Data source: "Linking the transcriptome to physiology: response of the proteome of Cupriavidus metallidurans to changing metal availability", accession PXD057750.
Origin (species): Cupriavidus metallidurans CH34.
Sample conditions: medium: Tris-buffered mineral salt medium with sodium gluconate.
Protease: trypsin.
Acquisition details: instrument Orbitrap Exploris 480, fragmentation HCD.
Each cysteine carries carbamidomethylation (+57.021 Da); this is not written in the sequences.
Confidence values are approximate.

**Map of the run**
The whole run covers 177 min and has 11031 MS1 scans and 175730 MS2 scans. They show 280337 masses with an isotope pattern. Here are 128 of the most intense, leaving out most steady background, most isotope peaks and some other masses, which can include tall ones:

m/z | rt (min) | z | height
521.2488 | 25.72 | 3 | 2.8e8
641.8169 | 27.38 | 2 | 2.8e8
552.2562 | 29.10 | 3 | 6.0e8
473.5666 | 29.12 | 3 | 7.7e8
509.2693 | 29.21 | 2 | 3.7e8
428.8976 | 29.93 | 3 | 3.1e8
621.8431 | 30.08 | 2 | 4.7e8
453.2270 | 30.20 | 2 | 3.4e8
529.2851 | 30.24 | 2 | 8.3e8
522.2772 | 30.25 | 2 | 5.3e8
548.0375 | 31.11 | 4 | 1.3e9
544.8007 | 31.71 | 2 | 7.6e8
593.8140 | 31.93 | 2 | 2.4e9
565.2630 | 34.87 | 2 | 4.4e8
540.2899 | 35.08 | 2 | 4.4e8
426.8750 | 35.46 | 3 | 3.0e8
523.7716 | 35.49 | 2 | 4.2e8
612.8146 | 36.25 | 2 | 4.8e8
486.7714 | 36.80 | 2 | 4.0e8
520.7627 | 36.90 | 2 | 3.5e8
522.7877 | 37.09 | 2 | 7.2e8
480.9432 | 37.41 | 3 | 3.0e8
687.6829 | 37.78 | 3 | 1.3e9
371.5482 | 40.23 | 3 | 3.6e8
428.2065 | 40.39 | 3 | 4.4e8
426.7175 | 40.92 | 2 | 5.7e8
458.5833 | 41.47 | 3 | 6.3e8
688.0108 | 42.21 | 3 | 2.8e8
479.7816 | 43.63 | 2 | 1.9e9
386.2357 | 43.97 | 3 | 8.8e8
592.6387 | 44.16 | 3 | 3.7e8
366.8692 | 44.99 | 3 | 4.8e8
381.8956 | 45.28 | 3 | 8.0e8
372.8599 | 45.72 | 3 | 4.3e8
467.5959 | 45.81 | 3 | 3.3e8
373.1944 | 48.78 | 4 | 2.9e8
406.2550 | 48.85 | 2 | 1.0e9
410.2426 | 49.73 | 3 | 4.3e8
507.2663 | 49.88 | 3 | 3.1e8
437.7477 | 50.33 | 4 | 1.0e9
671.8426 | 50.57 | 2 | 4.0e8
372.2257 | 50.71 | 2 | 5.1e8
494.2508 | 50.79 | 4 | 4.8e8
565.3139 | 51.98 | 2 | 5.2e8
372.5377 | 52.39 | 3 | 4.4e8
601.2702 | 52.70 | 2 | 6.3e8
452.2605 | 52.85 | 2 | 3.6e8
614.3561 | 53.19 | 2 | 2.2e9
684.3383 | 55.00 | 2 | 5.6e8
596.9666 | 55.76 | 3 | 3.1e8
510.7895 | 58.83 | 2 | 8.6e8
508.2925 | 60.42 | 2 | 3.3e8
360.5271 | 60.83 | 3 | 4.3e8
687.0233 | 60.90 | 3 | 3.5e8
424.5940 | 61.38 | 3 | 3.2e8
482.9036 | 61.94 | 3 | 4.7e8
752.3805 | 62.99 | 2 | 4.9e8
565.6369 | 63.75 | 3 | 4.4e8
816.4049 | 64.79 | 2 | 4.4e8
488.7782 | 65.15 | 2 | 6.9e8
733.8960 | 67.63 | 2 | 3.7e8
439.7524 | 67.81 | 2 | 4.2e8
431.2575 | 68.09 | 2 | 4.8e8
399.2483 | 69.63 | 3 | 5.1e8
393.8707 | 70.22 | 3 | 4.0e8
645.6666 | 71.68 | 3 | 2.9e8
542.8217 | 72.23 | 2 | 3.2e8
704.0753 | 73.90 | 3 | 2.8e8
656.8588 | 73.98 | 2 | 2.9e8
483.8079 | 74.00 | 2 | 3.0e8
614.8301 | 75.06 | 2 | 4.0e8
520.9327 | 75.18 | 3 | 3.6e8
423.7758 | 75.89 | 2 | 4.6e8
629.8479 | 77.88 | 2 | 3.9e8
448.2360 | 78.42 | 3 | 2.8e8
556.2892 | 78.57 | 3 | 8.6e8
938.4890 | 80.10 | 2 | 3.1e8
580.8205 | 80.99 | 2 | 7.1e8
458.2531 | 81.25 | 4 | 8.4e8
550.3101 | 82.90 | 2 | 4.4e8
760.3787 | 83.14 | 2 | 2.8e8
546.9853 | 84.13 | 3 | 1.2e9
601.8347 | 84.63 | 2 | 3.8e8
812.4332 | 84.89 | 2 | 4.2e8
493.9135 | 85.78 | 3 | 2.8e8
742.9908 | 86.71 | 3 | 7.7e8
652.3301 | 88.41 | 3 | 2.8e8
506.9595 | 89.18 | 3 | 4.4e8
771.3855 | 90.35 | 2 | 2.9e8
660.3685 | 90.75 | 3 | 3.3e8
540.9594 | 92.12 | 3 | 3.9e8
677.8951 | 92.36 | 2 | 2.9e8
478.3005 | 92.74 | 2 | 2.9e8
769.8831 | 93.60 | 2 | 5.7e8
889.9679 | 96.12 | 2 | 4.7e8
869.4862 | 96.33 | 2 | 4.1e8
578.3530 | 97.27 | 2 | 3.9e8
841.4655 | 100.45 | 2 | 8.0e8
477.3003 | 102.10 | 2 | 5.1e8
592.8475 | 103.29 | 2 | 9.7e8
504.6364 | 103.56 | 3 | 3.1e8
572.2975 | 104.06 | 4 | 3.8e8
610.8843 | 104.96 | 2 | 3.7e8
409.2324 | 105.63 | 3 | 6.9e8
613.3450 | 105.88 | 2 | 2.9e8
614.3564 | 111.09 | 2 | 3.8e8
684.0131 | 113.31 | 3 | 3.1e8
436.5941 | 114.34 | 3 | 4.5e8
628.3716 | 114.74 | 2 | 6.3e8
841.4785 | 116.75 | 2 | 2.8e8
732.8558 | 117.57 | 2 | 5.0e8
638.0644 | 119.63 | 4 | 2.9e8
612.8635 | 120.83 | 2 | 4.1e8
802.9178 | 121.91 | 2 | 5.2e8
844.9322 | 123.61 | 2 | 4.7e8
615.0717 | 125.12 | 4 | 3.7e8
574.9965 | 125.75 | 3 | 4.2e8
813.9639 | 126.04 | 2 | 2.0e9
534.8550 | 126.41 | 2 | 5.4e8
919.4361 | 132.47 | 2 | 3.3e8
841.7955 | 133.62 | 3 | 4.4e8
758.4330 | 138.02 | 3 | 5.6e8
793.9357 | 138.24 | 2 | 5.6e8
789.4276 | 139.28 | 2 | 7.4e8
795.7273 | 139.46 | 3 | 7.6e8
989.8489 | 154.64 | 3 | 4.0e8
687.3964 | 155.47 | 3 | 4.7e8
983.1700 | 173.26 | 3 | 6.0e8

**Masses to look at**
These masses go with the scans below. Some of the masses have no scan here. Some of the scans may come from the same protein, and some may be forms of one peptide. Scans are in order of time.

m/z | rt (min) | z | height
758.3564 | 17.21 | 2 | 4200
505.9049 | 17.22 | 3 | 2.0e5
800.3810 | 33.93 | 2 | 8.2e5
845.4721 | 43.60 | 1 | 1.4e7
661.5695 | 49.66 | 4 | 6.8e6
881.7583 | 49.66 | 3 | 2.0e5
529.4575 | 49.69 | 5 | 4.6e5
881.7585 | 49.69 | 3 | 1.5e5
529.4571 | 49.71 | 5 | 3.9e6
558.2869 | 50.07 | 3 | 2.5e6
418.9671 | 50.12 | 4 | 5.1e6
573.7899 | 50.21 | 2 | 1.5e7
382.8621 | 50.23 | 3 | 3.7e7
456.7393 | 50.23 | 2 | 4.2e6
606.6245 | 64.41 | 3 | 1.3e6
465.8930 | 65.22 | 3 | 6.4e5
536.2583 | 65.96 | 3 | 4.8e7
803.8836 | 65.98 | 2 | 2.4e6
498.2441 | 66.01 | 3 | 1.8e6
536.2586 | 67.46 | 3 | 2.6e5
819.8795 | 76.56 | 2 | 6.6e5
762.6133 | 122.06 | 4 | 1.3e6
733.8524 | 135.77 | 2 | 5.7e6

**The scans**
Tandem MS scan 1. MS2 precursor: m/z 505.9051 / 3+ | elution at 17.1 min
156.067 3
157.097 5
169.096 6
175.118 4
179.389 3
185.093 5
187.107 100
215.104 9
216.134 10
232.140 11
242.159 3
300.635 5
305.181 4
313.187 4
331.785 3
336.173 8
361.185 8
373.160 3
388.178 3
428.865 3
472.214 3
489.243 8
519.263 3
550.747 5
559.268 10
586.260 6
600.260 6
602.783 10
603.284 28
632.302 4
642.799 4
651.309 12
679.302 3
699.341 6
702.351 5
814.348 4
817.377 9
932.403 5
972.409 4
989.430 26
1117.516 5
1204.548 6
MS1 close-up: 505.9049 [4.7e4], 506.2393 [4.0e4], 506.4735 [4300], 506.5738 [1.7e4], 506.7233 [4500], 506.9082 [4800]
Peptide: DVPSKGDDVNQEGR, probability 0.99
Peak annotations: 175.118 = y1, 232.140 = y2, 361.185 = y3, 489.243 = y4, 603.284 = y5, 702.351 = y6, 817.377 = y7, 932.403 = y8, 989.430 = y9, 1117.516 = y10, 559.268 = y10++, 1204.548 = y11, 602.783 = y11++, 651.309 = y12++, 215.104 = b2, 699.341 = b7, 814.348 = b8, 642.799 = b12++, 472.214 = y4-NH3, 586.260 = y5-NH3, 972.409 = y9-NH3, 550.747 = y10-NH3++, 187.107 = a2, 157.097 = int(PS-CO), 185.093 = int(PS), 216.134 = int(SK), 313.187 = int(PSK), 600.260 = int(PSKGDD)

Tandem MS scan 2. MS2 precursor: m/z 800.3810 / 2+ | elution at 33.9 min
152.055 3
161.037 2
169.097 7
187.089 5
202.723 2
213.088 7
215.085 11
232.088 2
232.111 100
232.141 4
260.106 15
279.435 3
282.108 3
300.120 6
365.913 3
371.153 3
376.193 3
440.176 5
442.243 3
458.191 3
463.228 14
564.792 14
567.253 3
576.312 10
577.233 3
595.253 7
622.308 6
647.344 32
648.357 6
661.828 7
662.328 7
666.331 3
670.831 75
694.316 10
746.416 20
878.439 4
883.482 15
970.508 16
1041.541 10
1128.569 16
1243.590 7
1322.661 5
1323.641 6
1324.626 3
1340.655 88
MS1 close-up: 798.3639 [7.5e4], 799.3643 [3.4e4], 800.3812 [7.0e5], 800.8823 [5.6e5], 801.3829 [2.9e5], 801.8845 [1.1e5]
Peptide: CVPDSASHVALSSNR, probability 0.99
Peak annotations: 376.193 = y3, 463.228 = y4, 576.312 = y5, 647.344 = y6, 746.416 = y7, 883.482 = y8, 442.243 = y8++, 970.508 = y9, 1041.541 = y10, 1128.569 = y11, 564.792 = y11++, 1243.590 = y12, 622.308 = y12++, 1340.655 = y13, 670.831 = y13++, 260.106 = b2, 1322.661 = y13-H2O, 1323.641 = y13-NH3, 661.828 = y13-H2O++, 662.328 = y13-NH3++, 232.111 = a2, 213.088 = int(PD), 282.108 = int(PDS-H2O), 300.120 = int(PDS), 371.153 = int(PDSA), 458.191 = int(PDSAS)

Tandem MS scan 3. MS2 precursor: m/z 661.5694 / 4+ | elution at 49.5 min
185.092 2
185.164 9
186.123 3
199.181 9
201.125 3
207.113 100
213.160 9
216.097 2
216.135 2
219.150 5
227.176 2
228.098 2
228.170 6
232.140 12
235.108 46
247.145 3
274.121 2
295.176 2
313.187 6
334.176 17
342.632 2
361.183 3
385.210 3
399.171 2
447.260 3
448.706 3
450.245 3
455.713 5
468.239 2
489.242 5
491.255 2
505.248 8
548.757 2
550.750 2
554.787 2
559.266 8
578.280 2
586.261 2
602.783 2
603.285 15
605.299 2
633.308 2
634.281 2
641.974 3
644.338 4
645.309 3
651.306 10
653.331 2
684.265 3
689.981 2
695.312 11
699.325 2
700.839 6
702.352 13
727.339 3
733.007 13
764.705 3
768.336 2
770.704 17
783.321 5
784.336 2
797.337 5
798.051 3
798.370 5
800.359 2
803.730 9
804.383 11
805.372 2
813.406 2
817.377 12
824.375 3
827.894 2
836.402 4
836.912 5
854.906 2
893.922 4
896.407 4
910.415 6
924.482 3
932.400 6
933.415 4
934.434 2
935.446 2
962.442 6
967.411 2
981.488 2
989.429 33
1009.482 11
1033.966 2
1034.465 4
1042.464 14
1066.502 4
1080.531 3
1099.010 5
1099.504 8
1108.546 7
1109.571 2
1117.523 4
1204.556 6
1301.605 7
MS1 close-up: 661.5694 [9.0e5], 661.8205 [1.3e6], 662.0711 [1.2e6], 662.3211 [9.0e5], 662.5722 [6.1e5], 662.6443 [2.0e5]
Compared with scan 1, the neutral mass is about 1127.56 Da heavier. The peaks in common include that scan's y7, y8, y9, y10, y10++, y11, y11++ and y12++.
Peptide: SFVLICHDRDVPSKGDDVNQEGR, probability 0.99
Peak annotations: 232.140 = y2, 361.183 = y3, 489.242 = y4, 603.285 = y5, 702.352 = y6, 817.377 = y7, 932.400 = y8, 989.429 = y9, 1117.523 = y10, 559.266 = y10++, 1204.556 = y11, 602.783 = y11++, 1301.605 = y12, 651.306 = y12++, 700.839 = y13++, 836.402 = y15++, 893.922 = y16++, 962.442 = y17++, 641.974 = y17+++, 1042.464 = y18++, 695.312 = y18+++, 1099.010 = y19++, 733.007 = y19+++, 770.704 = y20+++, 578.280 = y20++++, 803.730 = y21+++, 235.108 = b2, 334.176 = b3, 447.260 = b4, 586.261 = y5-NH3, 800.359 = y7-NH3, 1099.504 = y10-H2O, 550.750 = y10-NH3++, 827.894 = y15-NH3++, 207.113 = a2, 185.092 = int(PS), 185.164 = int(VL-CO), 186.123 = int(KG), 199.181 = int(LI-CO), 213.160 = int(VL), 216.135 = int(SK), 219.150 = int(FV-CO), 227.176 = int(LI), 247.145 = int(FV), 274.121 = int(IC), 295.176 = int(PSK-H2O), 313.187 = int(PSK)

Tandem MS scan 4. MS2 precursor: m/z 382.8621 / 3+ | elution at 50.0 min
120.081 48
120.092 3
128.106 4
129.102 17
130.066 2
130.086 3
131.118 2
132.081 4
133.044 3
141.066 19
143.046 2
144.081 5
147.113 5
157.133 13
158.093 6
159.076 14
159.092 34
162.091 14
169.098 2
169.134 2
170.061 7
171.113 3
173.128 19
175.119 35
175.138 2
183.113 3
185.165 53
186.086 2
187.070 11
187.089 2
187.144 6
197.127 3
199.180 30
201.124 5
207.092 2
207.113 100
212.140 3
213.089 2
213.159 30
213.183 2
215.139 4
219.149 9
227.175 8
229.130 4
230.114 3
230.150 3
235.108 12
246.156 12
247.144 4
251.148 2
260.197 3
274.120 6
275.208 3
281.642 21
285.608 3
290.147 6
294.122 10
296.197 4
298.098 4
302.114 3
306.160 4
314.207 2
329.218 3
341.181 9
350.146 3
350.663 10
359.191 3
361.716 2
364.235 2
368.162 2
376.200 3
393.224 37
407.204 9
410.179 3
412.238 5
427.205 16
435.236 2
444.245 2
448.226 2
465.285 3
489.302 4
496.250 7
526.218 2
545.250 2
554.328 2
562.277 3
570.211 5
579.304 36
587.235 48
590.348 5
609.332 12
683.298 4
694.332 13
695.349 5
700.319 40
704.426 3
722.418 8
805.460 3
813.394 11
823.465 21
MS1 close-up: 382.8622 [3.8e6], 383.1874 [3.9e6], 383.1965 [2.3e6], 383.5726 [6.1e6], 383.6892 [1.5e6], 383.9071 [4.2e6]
Against scan 3, the neutral mass is about 1496.68 Da lighter. Recurring here: scan 3's b2. Moved by the same mass, divided by the ion's charge: scan 3's y18++ to 294.122 (y4++ here), y19++ to 350.663 (y5++ here).
Peptide: SFVLICHDR, probability 0.99
Peak annotations: 175.119 = y1, 290.147 = y2, 427.205 = y3, 587.235 = y4, 294.122 = y4++, 700.319 = y5, 350.663 = y5++, 813.394 = y6, 407.204 = y6++, 235.108 = b2, 158.093 = y1-NH3, 410.179 = y3-NH3, 570.211 = y4-NH3, 285.608 = y4-NH3++, 683.298 = y5-NH3, 448.226 = y7-NH3++, 207.113 = a2, 120.081 = imm F, 133.044 = imm C(cam)

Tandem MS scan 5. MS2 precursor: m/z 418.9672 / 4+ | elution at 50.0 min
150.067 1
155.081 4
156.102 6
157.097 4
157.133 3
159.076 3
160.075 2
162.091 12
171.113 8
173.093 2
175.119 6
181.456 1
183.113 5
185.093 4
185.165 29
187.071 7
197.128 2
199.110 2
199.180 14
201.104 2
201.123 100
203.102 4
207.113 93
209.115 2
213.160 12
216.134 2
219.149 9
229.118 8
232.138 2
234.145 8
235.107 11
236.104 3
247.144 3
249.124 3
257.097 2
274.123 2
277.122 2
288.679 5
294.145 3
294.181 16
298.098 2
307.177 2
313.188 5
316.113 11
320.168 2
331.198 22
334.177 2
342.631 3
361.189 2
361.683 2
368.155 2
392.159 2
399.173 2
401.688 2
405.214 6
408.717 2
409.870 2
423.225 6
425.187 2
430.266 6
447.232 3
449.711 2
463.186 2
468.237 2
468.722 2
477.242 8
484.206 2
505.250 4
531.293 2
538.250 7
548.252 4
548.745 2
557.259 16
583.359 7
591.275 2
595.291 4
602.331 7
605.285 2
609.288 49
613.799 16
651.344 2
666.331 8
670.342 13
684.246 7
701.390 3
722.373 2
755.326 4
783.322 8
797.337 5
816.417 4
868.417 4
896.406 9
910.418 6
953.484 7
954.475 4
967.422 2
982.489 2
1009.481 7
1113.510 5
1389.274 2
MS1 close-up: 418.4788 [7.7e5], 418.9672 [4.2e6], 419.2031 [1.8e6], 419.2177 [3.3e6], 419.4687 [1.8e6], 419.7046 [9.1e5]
Relative to scan 4, the neutral mass is about 526.28 Da heavier. Recurring here: that scan's b2. Moved by the same mass, divided by the ion's charge: that scan's y1 to 701.390 (y6 here), y2 to 816.417 (y7 here), y3 to 953.484 (y8 here), y4 to 1113.510 (y9 here), y4++ to 557.259 (y9++ here).
Peptide: SFVLICHDRDVPSK, probability 0.99
Peak annotations: 234.145 = y2, 331.198 = y3, 430.266 = y4, 701.390 = y6, 816.417 = y7, 408.717 = y7++, 953.484 = y8, 477.242 = y8++, 1113.510 = y9, 557.259 = y9++, 613.799 = y10++, 670.342 = y11++, 447.232 = y11+++, 235.107 = b2, 334.177 = b3, 216.134 = y2-H2O, 313.188 = y3-H2O, 157.097 = y3-H2O++, 468.237 = y8-H2O++, 548.252 = y9-H2O++, 548.745 = y9-NH3++, 605.285 = y10-NH3++, 207.113 = a2
Probably co-isolated: DIADEFK/2 at m/z 419.20, with 229.118 = b2, 294.181 = y2, 423.225 = y3, 538.250 = y4, 609.288 = y5, 722.373 = y6

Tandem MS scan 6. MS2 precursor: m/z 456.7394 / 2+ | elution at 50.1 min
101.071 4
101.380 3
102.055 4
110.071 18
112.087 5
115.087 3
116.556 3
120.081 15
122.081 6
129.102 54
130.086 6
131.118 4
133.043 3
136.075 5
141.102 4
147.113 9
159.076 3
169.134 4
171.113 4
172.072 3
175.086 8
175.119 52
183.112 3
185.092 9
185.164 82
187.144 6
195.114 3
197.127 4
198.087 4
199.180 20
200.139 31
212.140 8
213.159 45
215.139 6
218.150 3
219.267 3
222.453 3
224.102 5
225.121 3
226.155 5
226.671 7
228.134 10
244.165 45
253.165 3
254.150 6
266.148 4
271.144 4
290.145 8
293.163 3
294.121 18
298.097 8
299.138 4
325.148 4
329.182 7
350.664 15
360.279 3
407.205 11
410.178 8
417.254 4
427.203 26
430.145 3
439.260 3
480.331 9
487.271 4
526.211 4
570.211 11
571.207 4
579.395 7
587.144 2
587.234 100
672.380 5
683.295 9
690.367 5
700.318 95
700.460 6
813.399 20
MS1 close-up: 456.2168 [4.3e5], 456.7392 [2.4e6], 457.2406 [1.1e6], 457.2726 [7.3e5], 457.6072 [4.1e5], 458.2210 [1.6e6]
Against scan 4, the neutral mass is about 234.10 Da lighter. The two peak together, so the shorter may have broken off the longer in the ion source. Shared peaks include scan 4's y2, y3, y4, y4++, y5, y5++, y6 and y6++.
Peptide: VLICHDR, probability 0.99
Peak annotations: 175.119 = y1, 290.145 = y2, 427.203 = y3, 587.234 = y4, 294.121 = y4++, 700.318 = y5, 350.664 = y5++, 813.399 = y6, 407.205 = y6++, 213.159 = b2, 410.178 = y3-NH3, 570.211 = y4-NH3, 683.295 = y5-NH3, 185.164 = a2, 298.097 = int(CH), 110.071 = imm H, 112.087 = imm R-NH3, 133.043 = imm C(cam)

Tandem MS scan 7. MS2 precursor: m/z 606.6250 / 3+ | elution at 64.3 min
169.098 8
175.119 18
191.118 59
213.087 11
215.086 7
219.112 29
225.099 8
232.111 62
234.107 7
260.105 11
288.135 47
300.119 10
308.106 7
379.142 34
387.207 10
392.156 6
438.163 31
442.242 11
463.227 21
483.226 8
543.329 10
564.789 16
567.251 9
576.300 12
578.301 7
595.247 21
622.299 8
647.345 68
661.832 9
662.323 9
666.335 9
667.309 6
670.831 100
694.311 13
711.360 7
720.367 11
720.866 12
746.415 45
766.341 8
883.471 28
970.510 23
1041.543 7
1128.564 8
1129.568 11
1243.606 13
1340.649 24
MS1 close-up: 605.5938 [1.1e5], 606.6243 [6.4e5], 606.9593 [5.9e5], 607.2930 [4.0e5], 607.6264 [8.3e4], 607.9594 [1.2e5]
Against scan 2, the neutral mass is about 218.11 Da heavier. Shared peaks include that scan's y9, y10, y11, y11++, y12, y12++, y13 and y13++.
Peptide: AFCVPDSASHVALSSNR, probability 0.99
Peak annotations: 175.119 = y1, 463.227 = y4, 576.300 = y5, 647.345 = y6, 746.415 = y7, 883.471 = y8, 442.242 = y8++, 970.510 = y9, 1041.543 = y10, 1128.564 = y11, 564.789 = y11++, 1243.606 = y12, 622.299 = y12++, 1340.649 = y13, 670.831 = y13++, 720.367 = y14++, 219.112 = b2, 379.142 = b3, 661.832 = y13-H2O++, 662.323 = y13-NH3++, 711.360 = y14-H2O++, 191.118 = a2, 213.087 = int(PD), 225.099 = int(SH), 232.111 = int(CV-CO), 260.105 = int(CV), 300.119 = int(PDS), 308.106 = int(FC), 595.247 = int(PDSASH), 720.866 = y14++ isotope

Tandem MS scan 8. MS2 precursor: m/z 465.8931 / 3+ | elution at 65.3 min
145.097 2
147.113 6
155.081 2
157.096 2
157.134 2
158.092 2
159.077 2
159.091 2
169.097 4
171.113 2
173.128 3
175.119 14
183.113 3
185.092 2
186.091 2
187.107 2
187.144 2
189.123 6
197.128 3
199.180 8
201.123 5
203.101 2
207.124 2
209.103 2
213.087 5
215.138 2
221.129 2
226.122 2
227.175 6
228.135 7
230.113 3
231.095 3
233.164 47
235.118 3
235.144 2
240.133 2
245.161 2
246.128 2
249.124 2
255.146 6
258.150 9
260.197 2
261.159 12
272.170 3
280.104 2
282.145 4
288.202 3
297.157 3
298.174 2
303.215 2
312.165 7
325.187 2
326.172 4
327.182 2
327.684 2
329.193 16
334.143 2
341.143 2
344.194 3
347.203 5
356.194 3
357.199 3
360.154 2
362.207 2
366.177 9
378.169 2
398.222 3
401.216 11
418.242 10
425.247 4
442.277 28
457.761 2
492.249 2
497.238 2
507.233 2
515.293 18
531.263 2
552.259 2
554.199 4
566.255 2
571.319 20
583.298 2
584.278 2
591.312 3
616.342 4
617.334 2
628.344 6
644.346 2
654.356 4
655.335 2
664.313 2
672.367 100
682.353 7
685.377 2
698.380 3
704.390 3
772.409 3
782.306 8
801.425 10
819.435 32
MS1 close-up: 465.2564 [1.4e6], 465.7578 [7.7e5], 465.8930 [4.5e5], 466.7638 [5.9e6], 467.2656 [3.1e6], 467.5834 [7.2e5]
Peptide: DLHWDDVPAATR, probability 0.99
Peak annotations: 175.119 = y1, 347.203 = y3, 418.242 = y4, 515.293 = y5, 258.150 = y5++, 584.278 = y10++, 366.177 = b3, 552.259 = b4, 334.143 = b5++, 782.306 = b6, 158.092 = y1-NH3, 329.193 = y3-H2O, 401.216 = y4-NH3, 356.194 = y7-H2O++, 507.233 = y9-NH3++, 201.123 = a2, 240.133 = int(PAA), 554.199 = int(HWDD), 159.091 = imm W

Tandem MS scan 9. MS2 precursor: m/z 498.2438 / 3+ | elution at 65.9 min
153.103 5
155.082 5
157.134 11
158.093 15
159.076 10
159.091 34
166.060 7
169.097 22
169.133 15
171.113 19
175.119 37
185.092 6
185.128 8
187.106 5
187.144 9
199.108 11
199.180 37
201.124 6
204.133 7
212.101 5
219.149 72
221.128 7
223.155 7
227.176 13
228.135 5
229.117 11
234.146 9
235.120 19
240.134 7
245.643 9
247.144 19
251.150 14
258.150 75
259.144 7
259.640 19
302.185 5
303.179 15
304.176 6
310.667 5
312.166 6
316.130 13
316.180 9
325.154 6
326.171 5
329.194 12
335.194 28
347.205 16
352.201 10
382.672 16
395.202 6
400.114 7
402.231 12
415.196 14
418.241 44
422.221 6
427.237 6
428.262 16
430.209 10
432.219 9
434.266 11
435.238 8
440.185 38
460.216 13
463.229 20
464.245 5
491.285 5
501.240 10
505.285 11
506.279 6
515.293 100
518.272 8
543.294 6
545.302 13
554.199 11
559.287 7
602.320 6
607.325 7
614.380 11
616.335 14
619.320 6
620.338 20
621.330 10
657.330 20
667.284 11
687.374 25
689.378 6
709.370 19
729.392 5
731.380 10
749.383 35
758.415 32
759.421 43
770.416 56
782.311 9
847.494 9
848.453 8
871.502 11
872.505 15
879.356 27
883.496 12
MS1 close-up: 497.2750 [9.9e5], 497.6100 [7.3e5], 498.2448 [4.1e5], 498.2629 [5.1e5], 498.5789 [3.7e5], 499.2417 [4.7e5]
Relative to scan 8, the neutral mass is about 97.05 Da heavier. Recurring here: scan 8's y1, y3, y4, y5 and y5++. Shifted by that mass, divided by the ion's charge: scan 8's b3 to 463.229 (b4 here), b5++ to 382.672 (b6++ here), b6 to 879.356 (b7 here).
Peptide: PDLHWDDVPAATR, probability 0.99
Peak annotations: 175.119 = y1, 347.205 = y3, 418.241 = y4, 515.293 = y5, 258.150 = y5++, 729.392 = y7, 326.171 = b3, 463.229 = b4, 382.672 = b6++, 879.356 = b7, 440.185 = b7++, 158.093 = y1-NH3, 329.194 = y3-H2O, 185.092 = a2, 435.238 = a4, 240.134 = int(PAA), 554.199 = int(HWDD), 159.091 = imm W

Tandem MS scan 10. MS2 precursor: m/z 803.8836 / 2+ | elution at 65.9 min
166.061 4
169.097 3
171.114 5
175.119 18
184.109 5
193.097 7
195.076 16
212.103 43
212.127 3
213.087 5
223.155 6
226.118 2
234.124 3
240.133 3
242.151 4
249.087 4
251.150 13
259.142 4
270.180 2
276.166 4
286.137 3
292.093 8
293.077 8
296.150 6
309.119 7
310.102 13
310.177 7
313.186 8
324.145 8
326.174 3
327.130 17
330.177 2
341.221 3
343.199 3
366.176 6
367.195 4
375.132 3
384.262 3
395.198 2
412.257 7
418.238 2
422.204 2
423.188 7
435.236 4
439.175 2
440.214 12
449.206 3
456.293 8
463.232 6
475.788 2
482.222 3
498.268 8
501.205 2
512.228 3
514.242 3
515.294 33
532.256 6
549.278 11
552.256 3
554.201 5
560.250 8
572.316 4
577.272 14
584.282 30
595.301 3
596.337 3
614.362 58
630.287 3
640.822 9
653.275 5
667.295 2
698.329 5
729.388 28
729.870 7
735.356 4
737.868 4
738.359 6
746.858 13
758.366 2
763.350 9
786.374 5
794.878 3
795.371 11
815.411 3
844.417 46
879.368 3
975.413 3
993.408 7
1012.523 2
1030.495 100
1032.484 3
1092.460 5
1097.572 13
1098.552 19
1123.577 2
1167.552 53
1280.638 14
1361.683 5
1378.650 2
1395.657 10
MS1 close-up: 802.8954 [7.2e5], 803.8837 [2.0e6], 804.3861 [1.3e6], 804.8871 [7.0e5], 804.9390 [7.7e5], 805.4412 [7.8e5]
Against scan 9, this peptide measures about 114.04 Da heavier. Recurring here: that scan's y1, y4, y5 and y7. Shifted by that mass: scan 9's b3 to 440.214 (b4 here), b4 to 577.272 (b5 here), b7 to 993.408 (b8 here).
Peptide: NPDLHWDDVPAATR, probability 0.99
Peak annotations: 175.119 = y1, 276.166 = y2, 418.238 = y4, 515.294 = y5, 614.362 = y6, 729.388 = y7, 844.417 = y8, 1030.495 = y9, 1167.552 = y10, 584.282 = y10++, 1280.638 = y11, 640.822 = y11++, 1395.657 = y12, 746.858 = y13++, 212.103 = b2, 327.130 = b3, 440.214 = b4, 577.272 = b5, 763.350 = b6, 993.408 = b8, 259.142 = y2-NH3, 330.177 = y3-NH3, 498.268 = y5-NH3, 1378.650 = y12-NH3, 195.076 = b2-NH3, 309.119 = b3-H2O, 310.102 = b3-NH3, 422.204 = b4-H2O, 423.188 = b4-NH3, 560.250 = b5-NH3, 184.109 = a2, 549.278 = a5, 735.356 = a6, 794.878 = precursor-H2O++, 795.371 = precursor-NH3++, 169.097 = int(PA), 213.087 = int(PD), 223.155 = int(LH-CO), 240.133 = int(PAA), 251.150 = int(LH), 296.150 = int(HW-CO), 324.145 = int(HW), 366.176 = int(DLH), 439.175 = int(HWD), 463.232 = int(PDLH), 552.256 = int(DLHW), 554.201 = int(HWDD)

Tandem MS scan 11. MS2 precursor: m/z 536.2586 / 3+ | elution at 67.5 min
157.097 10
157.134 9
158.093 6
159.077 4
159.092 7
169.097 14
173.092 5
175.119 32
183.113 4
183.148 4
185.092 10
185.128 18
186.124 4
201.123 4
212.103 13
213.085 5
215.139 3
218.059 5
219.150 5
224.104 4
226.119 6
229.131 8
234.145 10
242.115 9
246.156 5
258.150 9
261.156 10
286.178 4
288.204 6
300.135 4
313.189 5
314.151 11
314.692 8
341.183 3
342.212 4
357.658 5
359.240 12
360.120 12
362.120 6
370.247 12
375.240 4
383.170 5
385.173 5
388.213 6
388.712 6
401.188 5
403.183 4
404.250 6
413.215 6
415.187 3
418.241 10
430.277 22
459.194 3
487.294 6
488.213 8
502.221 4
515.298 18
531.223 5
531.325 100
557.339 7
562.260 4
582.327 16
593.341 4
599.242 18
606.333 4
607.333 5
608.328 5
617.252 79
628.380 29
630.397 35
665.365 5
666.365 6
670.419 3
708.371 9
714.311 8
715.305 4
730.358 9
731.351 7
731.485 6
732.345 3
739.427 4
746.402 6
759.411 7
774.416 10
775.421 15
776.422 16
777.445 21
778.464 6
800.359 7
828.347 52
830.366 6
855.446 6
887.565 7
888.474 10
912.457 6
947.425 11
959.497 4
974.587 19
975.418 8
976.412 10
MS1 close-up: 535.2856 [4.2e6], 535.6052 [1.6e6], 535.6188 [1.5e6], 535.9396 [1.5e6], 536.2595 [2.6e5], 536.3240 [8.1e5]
The same neutral mass as scan 10, in a different charge state, but 2 min later. The peaks in common include scan 10's b2, y1, y4 and y5.
Peptide: NPDLHWDDVPAATR, probability 0.85
Peak annotations: 175.119 = y1, 418.241 = y4, 515.298 = y5, 258.150 = y5++, 212.103 = b2, 158.093 = y1-NH3, 159.092 = imm W

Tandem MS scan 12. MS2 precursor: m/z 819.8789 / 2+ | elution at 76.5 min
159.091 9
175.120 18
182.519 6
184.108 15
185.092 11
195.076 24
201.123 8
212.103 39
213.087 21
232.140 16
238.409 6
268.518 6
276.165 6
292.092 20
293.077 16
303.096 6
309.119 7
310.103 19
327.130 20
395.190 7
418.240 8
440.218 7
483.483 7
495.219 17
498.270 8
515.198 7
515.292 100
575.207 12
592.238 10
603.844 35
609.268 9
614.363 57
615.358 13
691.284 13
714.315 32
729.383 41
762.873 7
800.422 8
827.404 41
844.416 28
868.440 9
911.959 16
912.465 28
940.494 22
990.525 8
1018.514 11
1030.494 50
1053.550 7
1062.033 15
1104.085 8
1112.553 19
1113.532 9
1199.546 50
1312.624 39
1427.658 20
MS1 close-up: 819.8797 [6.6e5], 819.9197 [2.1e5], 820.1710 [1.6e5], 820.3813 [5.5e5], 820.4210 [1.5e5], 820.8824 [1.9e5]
Peptide: unidentified

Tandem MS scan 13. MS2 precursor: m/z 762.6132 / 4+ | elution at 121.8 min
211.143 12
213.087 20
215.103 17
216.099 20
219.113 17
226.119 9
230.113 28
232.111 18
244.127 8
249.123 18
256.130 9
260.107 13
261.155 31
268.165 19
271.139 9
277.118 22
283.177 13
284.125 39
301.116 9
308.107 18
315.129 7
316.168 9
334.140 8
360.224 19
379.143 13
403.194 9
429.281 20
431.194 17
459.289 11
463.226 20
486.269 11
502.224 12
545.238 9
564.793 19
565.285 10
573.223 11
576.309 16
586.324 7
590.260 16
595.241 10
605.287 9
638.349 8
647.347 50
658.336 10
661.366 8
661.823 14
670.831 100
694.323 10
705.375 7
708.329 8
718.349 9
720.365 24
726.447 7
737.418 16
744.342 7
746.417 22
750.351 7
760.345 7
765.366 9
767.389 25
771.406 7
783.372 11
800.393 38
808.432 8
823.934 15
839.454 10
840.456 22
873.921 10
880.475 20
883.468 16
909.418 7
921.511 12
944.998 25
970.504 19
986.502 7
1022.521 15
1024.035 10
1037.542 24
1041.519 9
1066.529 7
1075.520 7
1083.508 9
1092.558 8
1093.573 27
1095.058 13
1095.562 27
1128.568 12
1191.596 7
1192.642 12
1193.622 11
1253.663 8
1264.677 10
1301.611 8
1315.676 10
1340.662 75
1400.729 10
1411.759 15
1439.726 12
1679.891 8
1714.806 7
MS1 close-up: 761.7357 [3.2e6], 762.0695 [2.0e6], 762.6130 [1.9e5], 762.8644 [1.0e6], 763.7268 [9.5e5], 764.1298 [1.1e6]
Relative to scan 7, this peptide measures about 1229.57 Da heavier. The peaks in common include that scan's y7, y8, y9, y11, y11++, y13, y13++ and y14++.
Peptide: AFADNAPIPGEFAFCVPDSASHVALSSNR, probability 0.99
Peak annotations: 463.226 = y4, 576.309 = y5, 647.347 = y6, 746.417 = y7, 883.468 = y8, 970.504 = y9, 1128.568 = y11, 564.793 = y11++, 1340.662 = y13, 670.831 = y13++, 1439.726 = y14, 720.365 = y14++, 873.921 = y16++, 219.113 = b2, 590.260 = b6, 800.393 = b8, 1083.508 = b11, 1301.611 = b13, 661.823 = y13-H2O++, 573.223 = b6-NH3, 783.372 = b8-NH3, 268.165 = int(IPG), 284.125 = int(PGE), 301.116 = int(ADN), 334.140 = int(FAD), 379.143 = int(AFC), 431.194 = int(PGEF)

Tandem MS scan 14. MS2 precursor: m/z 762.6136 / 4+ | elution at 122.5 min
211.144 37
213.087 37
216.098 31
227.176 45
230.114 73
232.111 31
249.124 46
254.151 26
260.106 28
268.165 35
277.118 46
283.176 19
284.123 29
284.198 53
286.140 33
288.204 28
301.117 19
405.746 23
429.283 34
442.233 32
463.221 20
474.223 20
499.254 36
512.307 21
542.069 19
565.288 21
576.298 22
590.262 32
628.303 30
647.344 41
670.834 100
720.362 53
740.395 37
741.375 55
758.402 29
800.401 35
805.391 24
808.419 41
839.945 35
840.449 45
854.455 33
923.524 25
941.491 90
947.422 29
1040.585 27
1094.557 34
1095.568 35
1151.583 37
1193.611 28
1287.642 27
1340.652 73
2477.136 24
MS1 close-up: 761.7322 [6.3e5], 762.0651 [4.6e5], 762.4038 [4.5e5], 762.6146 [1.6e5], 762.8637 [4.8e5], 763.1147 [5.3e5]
Same precursor as scan 13. Shared peaks include scan 13's b6, b8, y4, y6, y13, y13++ and y14++.
Peptide: AFADNAPIPGEFAFCVPDSASHVALSSNR, probability 0.90
Peak annotations: 463.221 = y4, 647.344 = y6, 442.233 = y8++, 1340.652 = y13, 670.834 = y13++, 720.362 = y14++, 590.262 = b6, 800.401 = b8, 268.165 = int(IPG), 284.123 = int(PGE), 284.198 = int(VAL)

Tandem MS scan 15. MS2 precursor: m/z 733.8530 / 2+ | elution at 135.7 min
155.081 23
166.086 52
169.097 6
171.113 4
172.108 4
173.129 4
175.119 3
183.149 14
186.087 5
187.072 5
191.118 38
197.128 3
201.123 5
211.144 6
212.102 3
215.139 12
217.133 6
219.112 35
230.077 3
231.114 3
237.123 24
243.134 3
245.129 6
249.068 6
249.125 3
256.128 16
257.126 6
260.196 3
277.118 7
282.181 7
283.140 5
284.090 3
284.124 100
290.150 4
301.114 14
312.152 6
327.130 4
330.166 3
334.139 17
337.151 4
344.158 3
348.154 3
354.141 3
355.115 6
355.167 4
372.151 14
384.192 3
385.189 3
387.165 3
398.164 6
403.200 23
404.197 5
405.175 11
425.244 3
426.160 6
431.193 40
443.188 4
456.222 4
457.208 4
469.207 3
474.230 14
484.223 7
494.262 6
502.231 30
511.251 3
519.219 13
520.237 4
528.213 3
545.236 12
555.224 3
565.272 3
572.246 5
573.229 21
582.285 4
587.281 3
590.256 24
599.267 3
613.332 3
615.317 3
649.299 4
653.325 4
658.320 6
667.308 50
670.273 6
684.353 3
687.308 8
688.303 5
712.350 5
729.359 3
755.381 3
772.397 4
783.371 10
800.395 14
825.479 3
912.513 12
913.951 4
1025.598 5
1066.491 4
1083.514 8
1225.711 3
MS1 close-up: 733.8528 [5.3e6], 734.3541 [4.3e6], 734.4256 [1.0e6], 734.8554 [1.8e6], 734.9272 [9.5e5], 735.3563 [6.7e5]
Relative to scan 13, this peptide measures about 1580.73 Da lighter. Recurring here: that scan's b2, b6, b8 and b11.
Peptide: AFADNAPIPGEFAF, probability 0.99
Peak annotations: 166.086 = y1, 237.123 = y2, 384.192 = y3, 667.308 = y6, 219.112 = b2, 290.150 = b3, 405.175 = b4, 519.219 = b5, 590.256 = b6, 687.308 = b7, 800.395 = b8, 1083.514 = b11, 649.299 = y6-H2O, 387.165 = b4-H2O, 572.246 = b6-H2O, 573.229 = b6-NH3, 783.371 = b8-NH3, 1066.491 = b11-NH3, 191.118 = a2, 772.397 = a8, 282.181 = int(API), 283.140 = int(NAP), 284.124 = int(PGE), 301.114 = int(ADN), 334.139 = int(FAD), 348.154 = int(EFA), 372.151 = int(ADNA), 398.164 = int(DNAP), 431.193 = int(PGEF), 494.262 = int(PIPGE), 502.231 = int(PGEFA)

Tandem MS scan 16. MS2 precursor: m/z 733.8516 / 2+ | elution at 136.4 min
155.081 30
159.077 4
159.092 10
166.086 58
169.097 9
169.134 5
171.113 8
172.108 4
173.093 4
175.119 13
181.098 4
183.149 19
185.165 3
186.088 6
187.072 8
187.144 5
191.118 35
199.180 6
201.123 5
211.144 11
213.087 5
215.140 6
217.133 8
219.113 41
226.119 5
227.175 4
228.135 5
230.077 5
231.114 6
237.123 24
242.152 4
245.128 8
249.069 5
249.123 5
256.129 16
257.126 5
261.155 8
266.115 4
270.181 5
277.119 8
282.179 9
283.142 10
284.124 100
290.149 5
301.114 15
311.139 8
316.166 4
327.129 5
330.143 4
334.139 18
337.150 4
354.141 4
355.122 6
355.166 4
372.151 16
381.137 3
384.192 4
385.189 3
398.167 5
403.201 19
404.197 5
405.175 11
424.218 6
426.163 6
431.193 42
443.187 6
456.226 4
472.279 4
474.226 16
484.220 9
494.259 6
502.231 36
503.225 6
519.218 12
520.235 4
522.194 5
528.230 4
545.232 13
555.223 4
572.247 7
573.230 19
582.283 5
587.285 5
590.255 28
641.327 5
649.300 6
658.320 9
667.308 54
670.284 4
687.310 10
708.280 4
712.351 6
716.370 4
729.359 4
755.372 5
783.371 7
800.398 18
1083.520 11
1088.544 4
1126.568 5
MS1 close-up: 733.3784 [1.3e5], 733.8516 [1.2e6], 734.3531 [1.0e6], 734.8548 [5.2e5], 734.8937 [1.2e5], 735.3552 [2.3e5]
Same precursor as scan 15. The peaks in common include that scan's b5, b6, b7, b8, y1, y2, y3 and y6.
Peptide: AFADNAPIPGEFAF, probability 0.99
Peak annotations: 166.086 = y1, 237.123 = y2, 384.192 = y3, 667.308 = y6, 219.113 = b2, 290.149 = b3, 405.175 = b4, 519.218 = b5, 590.255 = b6, 687.310 = b7, 800.398 = b8, 649.300 = y6-H2O, 572.247 = b6-H2O, 573.230 = b6-NH3, 670.284 = b7-NH3, 783.371 = b8-NH3, 191.118 = a2, 266.115 = int(PGE-H2O), 282.179 = int(API), 283.142 = int(NAP), 284.124 = int(PGE), 301.114 = int(ADN), 334.139 = int(FAD), 372.151 = int(ADNA), 398.167 = int(DNAP), 431.193 = int(PGEF), 494.259 = int(PIPGE), 502.231 = int(PGEFA), 641.327 = int(PIPGEF)

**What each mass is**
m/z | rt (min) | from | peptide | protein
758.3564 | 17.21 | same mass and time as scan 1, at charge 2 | DVPSKGDDVNQEGR | ybhB
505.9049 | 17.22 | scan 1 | DVPSKGDDVNQEGR | ybhB
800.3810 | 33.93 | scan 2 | CVPDSASHVALSSNR | ybhB
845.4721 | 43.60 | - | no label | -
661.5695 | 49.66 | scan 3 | SFVLICHDRDVPSKGDDVNQEGR | ybhB
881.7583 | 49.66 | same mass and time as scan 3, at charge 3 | SFVLICHDRDVPSKGDDVNQEGR | ybhB
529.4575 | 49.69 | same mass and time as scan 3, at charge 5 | SFVLICHDRDVPSKGDDVNQEGR | ybhB
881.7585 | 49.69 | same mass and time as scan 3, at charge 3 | SFVLICHDRDVPSKGDDVNQEGR | ybhB
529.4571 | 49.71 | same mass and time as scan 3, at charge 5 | SFVLICHDRDVPSKGDDVNQEGR | ybhB
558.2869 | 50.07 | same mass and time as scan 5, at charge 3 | SFVLICHDRDVPSK | ybhB
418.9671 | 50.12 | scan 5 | SFVLICHDRDVPSK | ybhB
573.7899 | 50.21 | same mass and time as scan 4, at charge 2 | SFVLICHDR | ybhB
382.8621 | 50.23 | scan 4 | SFVLICHDR | ybhB
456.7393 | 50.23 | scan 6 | VLICHDR | ybhB
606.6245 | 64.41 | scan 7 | AFCVPDSASHVALSSNR | ybhB
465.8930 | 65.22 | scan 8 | DLHWDDVPAATR | ybhB
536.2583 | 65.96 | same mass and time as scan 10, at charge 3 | NPDLHWDDVPAATR | ybhB
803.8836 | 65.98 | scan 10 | NPDLHWDDVPAATR | ybhB
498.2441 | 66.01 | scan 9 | PDLHWDDVPAATR | ybhB
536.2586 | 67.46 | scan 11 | NPDLHWDDVPAATR | ybhB
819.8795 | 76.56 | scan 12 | no label | -
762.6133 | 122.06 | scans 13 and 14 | AFADNAPIPGEFAFCVPDSASHVALSSNR | ybhB
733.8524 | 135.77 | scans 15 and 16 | AFADNAPIPGEFAF | ybhB

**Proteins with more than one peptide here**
- Scans 1, 2, 3, 4, 5, 6, 7, 8, 9, 10, 11, 13, 14, 15 and 16: 12 peptides of Phospholipid-binding protein (ybhB, Q1LRC1). These scans cover residues 7-72 of its 215 residues.